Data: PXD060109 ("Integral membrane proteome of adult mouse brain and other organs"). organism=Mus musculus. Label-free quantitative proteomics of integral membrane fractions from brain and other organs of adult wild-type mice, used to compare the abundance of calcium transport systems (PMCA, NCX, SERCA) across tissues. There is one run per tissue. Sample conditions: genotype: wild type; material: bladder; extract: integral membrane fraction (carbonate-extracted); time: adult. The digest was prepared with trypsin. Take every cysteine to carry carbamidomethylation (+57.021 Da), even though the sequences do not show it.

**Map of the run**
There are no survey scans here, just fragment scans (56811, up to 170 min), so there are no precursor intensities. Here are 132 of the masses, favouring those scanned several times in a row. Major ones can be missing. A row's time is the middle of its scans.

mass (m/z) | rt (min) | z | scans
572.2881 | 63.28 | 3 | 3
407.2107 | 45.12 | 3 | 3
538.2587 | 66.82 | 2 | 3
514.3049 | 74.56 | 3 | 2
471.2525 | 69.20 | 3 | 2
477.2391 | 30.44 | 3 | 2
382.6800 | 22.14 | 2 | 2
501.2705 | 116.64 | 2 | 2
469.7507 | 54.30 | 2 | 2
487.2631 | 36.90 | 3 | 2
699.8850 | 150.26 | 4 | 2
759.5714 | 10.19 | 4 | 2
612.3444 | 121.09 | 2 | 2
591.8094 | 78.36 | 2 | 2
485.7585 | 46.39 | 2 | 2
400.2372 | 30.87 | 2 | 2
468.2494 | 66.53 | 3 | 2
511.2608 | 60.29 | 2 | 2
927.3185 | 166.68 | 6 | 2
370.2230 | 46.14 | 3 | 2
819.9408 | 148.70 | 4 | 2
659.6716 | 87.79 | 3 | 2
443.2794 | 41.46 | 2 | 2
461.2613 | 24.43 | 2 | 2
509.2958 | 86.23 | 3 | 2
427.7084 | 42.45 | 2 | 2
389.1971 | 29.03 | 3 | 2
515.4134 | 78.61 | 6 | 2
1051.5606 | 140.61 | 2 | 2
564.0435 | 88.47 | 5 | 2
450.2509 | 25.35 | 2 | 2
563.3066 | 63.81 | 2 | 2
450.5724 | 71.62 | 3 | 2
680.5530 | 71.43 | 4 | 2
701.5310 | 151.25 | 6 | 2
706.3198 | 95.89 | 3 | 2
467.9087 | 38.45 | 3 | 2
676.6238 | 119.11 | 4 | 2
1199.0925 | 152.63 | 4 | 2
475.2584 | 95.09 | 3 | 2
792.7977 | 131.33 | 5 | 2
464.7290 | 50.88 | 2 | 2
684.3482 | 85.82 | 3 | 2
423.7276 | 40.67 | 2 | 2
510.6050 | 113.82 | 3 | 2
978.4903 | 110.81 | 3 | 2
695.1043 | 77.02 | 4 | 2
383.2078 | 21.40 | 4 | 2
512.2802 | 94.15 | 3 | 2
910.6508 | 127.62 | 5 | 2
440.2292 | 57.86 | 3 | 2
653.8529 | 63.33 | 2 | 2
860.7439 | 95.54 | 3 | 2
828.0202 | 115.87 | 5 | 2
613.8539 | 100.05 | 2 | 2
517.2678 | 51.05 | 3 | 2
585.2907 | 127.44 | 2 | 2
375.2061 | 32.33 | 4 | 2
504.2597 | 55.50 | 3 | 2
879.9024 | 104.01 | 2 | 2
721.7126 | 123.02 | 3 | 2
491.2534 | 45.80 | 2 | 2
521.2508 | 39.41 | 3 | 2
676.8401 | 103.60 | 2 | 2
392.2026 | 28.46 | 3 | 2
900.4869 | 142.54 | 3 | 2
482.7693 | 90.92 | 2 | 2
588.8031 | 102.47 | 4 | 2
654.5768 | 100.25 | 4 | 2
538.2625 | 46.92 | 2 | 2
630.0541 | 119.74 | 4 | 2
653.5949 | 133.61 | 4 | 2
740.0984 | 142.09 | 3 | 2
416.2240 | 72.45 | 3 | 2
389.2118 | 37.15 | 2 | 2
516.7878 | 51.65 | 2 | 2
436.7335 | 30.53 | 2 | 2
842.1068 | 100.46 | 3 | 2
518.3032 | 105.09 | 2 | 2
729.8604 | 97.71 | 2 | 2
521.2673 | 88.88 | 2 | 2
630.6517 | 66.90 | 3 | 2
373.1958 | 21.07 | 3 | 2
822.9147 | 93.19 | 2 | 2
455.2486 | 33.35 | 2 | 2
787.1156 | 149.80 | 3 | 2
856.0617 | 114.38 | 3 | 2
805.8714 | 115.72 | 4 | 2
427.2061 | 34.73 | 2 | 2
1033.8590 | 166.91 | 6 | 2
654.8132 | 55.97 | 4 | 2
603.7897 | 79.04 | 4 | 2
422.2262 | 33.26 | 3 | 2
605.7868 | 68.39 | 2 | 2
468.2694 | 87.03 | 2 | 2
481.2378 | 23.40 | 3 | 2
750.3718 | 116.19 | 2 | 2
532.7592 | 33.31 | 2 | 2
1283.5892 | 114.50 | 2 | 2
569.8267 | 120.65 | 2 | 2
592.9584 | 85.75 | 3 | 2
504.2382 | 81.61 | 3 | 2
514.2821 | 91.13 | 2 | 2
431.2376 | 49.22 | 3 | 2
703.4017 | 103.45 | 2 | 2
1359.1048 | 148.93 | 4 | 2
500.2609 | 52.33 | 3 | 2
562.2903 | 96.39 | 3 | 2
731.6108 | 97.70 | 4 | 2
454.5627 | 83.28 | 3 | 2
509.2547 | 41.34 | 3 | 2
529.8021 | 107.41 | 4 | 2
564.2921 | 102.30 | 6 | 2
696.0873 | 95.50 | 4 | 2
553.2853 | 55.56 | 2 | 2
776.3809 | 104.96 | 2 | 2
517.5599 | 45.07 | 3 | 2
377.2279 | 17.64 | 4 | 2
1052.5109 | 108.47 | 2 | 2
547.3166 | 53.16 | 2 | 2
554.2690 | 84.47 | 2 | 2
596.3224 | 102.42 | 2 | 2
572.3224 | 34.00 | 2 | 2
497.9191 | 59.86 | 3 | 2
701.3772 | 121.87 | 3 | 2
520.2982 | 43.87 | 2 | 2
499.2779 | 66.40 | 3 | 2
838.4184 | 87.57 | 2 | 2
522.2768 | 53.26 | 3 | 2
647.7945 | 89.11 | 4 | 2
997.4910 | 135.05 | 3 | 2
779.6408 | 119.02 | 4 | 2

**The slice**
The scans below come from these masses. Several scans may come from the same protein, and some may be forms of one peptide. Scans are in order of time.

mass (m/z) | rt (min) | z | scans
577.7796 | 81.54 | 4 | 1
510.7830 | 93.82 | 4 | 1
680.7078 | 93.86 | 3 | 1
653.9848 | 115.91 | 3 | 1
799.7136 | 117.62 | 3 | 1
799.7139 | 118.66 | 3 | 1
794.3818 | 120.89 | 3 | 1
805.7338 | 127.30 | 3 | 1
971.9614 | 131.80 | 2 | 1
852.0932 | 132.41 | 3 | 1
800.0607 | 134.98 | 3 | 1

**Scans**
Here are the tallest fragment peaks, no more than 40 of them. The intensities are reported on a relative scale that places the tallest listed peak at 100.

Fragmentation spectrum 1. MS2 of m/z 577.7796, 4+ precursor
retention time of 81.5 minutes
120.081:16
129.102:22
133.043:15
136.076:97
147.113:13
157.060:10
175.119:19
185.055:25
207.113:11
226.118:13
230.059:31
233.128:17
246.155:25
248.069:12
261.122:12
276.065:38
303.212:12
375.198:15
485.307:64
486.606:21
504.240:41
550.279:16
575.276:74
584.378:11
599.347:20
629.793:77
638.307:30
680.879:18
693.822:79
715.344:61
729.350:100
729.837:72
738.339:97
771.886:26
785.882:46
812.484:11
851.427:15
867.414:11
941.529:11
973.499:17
Suggested sequence: LSREDRWAEDQALYAEEAR (prob. 99%)
Fragment annotation: 738.34 (y6), 136.08 (immonium Y), 693.82 (b11(2+)), 629.79 (b10(2+)), 575.28 (y5), 785.88 (b13(2+)), 504.24 (y4), 246.16 (y2), 175.12 (y1), 851.43 (y7), 375.20 (y3), 867.41 (b14(2+))

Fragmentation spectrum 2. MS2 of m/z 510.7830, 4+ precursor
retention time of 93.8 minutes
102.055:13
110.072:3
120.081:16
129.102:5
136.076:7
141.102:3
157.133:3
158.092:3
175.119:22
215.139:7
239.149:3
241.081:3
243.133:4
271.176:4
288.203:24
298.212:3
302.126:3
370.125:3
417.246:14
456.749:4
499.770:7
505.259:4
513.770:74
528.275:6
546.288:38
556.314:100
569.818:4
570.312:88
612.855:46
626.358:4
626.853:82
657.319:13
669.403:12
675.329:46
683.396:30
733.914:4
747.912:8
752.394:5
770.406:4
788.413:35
Suggested sequence: VRELERENLLLEEELR (prob. 99%)
Fragment annotation: 570.31 (b9(2+)), 626.85 (b10(2+)), 513.77 (b8(2+)), 675.33 (y5), 546.29 (y4), 788.41 (y6), 683.40 (b11(2+)), 288.20 (y2), 175.12 (y1), 120.08 (b2-NH3(2+)), 417.25 (y3), 102.06 (immonium E), 657.32 (y5-H2O), 747.91 (b12(2+)), 215.14 (int. EL-CO), 528.28 (y4-H2O), 271.18 (y2-NH3), 770.41 (y6-H2O), 505.26 (b8-NH3(2+)), 243.13 (int. EL), 456.75 (b7(2+)), 239.15 (b2-NH3), 158.09 (y1-NH3)

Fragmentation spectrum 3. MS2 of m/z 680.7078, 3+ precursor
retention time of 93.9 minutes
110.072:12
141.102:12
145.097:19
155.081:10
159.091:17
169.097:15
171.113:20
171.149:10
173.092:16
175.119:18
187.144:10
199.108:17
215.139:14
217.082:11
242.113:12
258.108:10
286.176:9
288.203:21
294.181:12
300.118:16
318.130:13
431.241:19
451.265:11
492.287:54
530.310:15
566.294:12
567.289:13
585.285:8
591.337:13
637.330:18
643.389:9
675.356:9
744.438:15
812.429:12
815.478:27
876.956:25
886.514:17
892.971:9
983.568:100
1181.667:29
Suggested sequence: VRELERENLLLEEELR (prob. 90%)
Fragment annotation: 876.96 (b14(2+)), 288.20 (y2), 175.12 (y1), 812.43 (b13(2+)), 892.97 (y14(2+))
Probable second peptide in the scan: ATSETLAADPTPAATIVHFK, charge 3, m/z 681.03; its peaks: 173.09 (b2), 294.18 (y2), 431.24 (y3), 530.31 (y4), 643.39 (y5), 744.44 (y6), 815.48 (y7), 886.51 (y8), 983.57 (y9), 1181.67 (y11)

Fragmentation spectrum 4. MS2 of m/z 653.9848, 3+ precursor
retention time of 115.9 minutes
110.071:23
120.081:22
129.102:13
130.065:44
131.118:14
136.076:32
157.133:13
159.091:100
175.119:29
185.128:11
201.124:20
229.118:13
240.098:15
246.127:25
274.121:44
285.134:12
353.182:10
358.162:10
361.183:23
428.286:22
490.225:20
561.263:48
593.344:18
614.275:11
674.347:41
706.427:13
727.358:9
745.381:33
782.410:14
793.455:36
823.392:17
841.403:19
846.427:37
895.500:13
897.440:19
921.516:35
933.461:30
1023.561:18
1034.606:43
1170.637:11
Suggested sequence: QQLDELNWSTALAEGER (prob. 99%)
Fragment annotation: 159.09 (immonium W), 561.26 (y5), 674.35 (y6), 846.43 (y8), 745.38 (y7), 933.46 (y9), 175.12 (y1), 361.18 (y3), 201.12 (int. LD-CO), 490.23 (y4), 841.40 (b7), 823.39 (b7-H2O), 240.10 (b2-NH3), 157.13 (int. AL-CO), 229.12 (int. LD), 614.28 (b5), 185.13 (int. AL), 358.16 (int. LDE), 353.18 (b3-NH3), 727.36 (b6)

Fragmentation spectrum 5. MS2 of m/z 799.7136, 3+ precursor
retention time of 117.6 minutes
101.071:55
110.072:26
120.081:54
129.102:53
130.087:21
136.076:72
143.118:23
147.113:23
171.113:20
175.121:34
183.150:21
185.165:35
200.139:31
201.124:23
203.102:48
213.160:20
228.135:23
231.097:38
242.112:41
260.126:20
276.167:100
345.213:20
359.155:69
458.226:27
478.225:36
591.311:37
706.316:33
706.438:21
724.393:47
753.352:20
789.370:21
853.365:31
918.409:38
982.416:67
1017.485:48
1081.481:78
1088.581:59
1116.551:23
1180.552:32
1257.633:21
Suggested sequence: TEQVTFGGPTAQVVEM[+15.9949]DLSDTR (prob. 99%)
Fragment annotation: 276.17 (y2), 1081.48 (y9), 359.16 (b3), 982.42 (y8), 101.07 (immonium Q), 120.08 (immonium F), 203.10 (a2), 1017.49 (y9-CH4SO), 918.41 (y8-CH4SO), 231.10 (b2), 591.31 (y5), 478.23 (y4), 175.12 (y1), 1180.55 (y10), 200.14 (int. QV-CO), 853.37 (y7), 458.23 (b4), 1116.55 (y10-CH4SO), 228.14 (int. QV), 201.12 (int. VT), 789.37 (y14(2+))

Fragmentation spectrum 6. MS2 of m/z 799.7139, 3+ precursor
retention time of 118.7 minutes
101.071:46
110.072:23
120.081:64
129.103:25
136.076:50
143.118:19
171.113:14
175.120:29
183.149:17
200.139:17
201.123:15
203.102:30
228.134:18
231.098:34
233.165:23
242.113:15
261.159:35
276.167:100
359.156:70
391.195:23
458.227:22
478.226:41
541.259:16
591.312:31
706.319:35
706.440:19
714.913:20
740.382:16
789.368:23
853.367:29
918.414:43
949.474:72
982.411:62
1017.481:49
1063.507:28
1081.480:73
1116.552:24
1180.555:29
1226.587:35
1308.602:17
Same precursor as scan 5. The peaks in common include scan 5's y2, y4, y5, y7, y8, y9, y10 and y14(2+).
Suggested sequence: TEQVTFGGPTAQVVEM[+15.9949]DLSDTR (prob. 99%)
Fragment annotation: 276.17 (y2), 1081.48 (y9), 359.16 (b3), 120.08 (immonium F), 982.41 (y8), 1017.48 (y9-CH4SO), 101.07 (immonium Q), 918.41 (y8-CH4SO), 478.23 (y4), 231.10 (b2), 591.31 (y5), 203.10 (a2), 853.37 (y7), 1180.56 (y10), 175.12 (y1), 1116.55 (y10-CH4SO), 789.37 (y14(2+)), 391.20 (y3), 458.23 (b4), 228.13 (int. QV), 200.14 (int. QV-CO), 1308.60 (y11), 541.26 (b5-H2O), 201.12 (int. VT)

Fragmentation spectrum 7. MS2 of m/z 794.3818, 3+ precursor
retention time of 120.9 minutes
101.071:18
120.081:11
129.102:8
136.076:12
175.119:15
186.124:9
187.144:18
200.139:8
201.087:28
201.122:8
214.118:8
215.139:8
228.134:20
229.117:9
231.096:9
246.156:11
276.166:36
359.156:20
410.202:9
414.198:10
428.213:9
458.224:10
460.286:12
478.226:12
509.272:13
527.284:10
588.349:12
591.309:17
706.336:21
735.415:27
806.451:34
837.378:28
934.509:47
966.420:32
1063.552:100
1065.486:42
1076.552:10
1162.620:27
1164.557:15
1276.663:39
Compared with scan 5, this peptide measures about 16.00 Da lighter. Recurring here: that scan's b2, b3, b4, y1, y2, y4 and y5. Shifted by that mass: that scan's y7 to 837.38, y8 to 966.42, y9 to 1065.49, y10 to 1164.56.
Suggested sequence: TEQVTFGGPTAQVVEMDLSDTR (prob. 99%)
Fragment annotation: 1065.49 (y9), 276.17 (y2), 966.42 (y8), 837.38 (y7), 706.34 (b6), 359.16 (b3), 101.07 (immonium Q), 591.31 (y5), 175.12 (y1), 1164.56 (y10), 478.23 (y4), 120.08 (immonium F), 458.22 (b4), 231.10 (b2)

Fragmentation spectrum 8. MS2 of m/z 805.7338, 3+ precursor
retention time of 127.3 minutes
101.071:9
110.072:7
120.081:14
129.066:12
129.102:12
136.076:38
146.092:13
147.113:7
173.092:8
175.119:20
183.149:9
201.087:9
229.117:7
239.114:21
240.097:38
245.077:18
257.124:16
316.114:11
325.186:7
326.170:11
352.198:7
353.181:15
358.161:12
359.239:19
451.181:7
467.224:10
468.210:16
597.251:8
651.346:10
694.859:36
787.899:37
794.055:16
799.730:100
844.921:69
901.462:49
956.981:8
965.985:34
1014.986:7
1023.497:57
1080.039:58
Suggested sequence: QQLDELNWSTALAEGERDALR (prob. 99%)
Fragment annotation: 799.73 (parent-H2O(3+)), 844.92 (y15(2+)), 1080.04 (y19(2+)), 1023.50 (y18(2+)), 901.46 (y16(2+)), 240.10 (b2-NH3), 787.90 (y14(2+)), 694.86 (y13(2+)), 965.99 (y17(2+)), 239.11 (b2-H2O), 175.12 (y1), 359.24 (y3), 245.08 (int. DE), 468.21 (b4-NH3), 257.12 (b2), 353.18 (b3-NH3), 358.16 (int. LDE), 316.11 (int. EGE), 467.22 (b4-H2O), 651.35 (y12(2+)), 101.07 (a1), 201.09 (int. AE), 173.09 (int. TA), 597.25 (b5-NH3), 956.98 (y17-H2O(2+)), 1014.99 (y18-NH3(2+)), 229.12 (int. LD), 352.20 (b3-H2O)

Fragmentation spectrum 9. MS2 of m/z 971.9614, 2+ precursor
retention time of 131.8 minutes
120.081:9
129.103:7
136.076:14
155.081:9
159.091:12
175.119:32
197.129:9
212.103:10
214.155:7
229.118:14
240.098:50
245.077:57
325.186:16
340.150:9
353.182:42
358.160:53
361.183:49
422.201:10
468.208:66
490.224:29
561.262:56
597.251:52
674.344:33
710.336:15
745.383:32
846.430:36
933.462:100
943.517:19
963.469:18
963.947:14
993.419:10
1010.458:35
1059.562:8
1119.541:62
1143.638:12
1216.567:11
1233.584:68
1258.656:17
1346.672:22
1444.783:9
Compared with scan 4, this peptide measures about 17.02 Da lighter. The peaks in common include scan 4's y1, y3, y4, y5, y6, y7, y8 and y9. Shifted by that mass: scan 4's b5 to 597.25, b6 to 710.34.
Suggested sequence: [-17.0265]-QQLDELNWSTALAEGER (prob. 99%)
Fragment annotation: 933.46 (y9), 1233.58 (y11), 468.21 (b4), 1119.54 (y10), 245.08 (int. DE), 561.26 (y5), 358.16 (int. LDE), 597.25 (b5), 240.10 (b2), 361.18 (y3), 353.18 (b3), 846.43 (y8), 1010.46 (b8), 674.34 (y6), 175.12 (y1), 745.38 (y7), 490.22 (y4), 1346.67 (y12), 325.19 (a3), 710.34 (b6), 229.12 (int. LD), 159.09 (immonium W), 1216.57 (y11-NH3), 212.10 (a2), 340.15 (int. LDE-H2O)

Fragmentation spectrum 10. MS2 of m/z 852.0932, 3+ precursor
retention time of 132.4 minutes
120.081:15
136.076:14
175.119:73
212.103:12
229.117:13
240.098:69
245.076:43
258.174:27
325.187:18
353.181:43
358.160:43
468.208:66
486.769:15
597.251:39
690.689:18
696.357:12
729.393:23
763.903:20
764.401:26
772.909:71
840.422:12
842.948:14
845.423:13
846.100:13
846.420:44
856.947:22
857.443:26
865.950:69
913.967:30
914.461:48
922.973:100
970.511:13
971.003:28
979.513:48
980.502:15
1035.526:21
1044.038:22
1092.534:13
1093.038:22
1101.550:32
Relative to scan 9, the neutral mass is about 611.35 Da heavier. Shared peaks include that scan's b2, b3, b4, b5 and y1.
Suggested sequence: [-17.0265]-QQLDELNWSTALAEGERDALRR (prob. 99%)
Fragment annotation: 922.97 (y16(2+)), 175.12 (y1), 772.91 (y14(2+)), 865.95 (y15(2+)), 240.10 (b2), 468.21 (b4), 914.46 (y16-NH3(2+)), 979.51 (y17(2+)), 846.42 (parent-NH3(3+)), 358.16 (int. LDE), 353.18 (b3), 245.08 (int. DE), 597.25 (b5), 1101.55 (y19(2+)), 913.97 (y16-H2O(2+)), 971.00 (y17-NH3(2+)), 258.17 (y4(2+)), 857.44 (y15-NH3(2+)), 764.40 (y14-NH3(2+)), 729.39 (y13(2+)), 1044.04 (y18(2+)), 856.95 (y15-H2O(2+)), 1093.04 (y19-NH3(2+)), 1035.53 (y18-NH3(2+)), 763.90 (y14-H2O(2+)), 325.19 (a3), 486.77 (y8(2+)), 229.12 (int. LD), 970.51 (y17-H2O(2+)), 1092.53 (y19-H2O(2+)), 212.10 (a2)

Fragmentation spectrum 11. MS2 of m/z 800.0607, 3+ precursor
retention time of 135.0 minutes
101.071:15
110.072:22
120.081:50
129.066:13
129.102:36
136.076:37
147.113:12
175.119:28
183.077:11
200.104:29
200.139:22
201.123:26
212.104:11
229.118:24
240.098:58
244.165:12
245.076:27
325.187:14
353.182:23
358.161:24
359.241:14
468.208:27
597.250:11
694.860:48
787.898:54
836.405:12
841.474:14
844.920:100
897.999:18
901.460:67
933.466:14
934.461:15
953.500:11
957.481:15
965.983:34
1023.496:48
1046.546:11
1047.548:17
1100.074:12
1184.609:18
Compared with scan 8, this peptide measures about 17.02 Da lighter. The peaks in common include scan 8's y1, y3, y13(2+), y14(2+), y15(2+), y16(2+), y17(2+) and y18(2+). Moved by the same mass: scan 8's b2 to 240.10.
Suggested sequence: [-17.0265]-QQLDELNWSTALAEGERDALR (prob. 90%)
Fragment annotation: 844.92 (y15(2+)), 901.46 (y16(2+)), 240.10 (b2), 787.90 (y14(2+)), 1023.50 (y18(2+)), 694.86 (y13(2+)), 965.98 (y17(2+)), 175.12 (y1), 468.21 (b4), 245.08 (int. DE), 201.12 (int. LD-CO), 358.16 (int. LDE), 229.12 (int. LD), 353.18 (b3), 101.07 (immonium Q), 359.24 (y3), 325.19 (a3), 836.41 (y15-NH3(2+)), 597.25 (b5), 212.10 (a2)

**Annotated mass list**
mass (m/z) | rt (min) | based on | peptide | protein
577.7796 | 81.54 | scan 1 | LSREDRWAEDQALYAEEAR | Synm
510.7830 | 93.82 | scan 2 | VRELERENLLLEEELR | Synm
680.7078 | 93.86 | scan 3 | VRELERENLLLEEELR | Synm
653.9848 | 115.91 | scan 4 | QQLDELNWSTALAEGER | Synm
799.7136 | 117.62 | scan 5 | TEQVTFGGPTAQVVEM[+15.9949]DLSDTR | a variant or close relative of Synm
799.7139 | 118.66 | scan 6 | TEQVTFGGPTAQVVEM[+15.9949]DLSDTR | a variant or close relative of Synm
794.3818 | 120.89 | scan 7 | TEQVTFGGPTAQVVEMDLSDTR | a variant or close relative of Synm
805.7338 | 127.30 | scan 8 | QQLDELNWSTALAEGERDALR | Synm
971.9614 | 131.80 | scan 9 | [-17.0265]-QQLDELNWSTALAEGER | Synm
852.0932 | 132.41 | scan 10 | [-17.0265]-QQLDELNWSTALAEGERDALRR | Synm
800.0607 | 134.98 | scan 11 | [-17.0265]-QQLDELNWSTALAEGERDALR | Synm

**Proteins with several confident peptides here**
- Scans 1, 2, 3, 4, 5, 6, 7, 8, 9, 10 and 11: 6 peptides of Synemin (Synm, Q70IV5) or of its close relatives.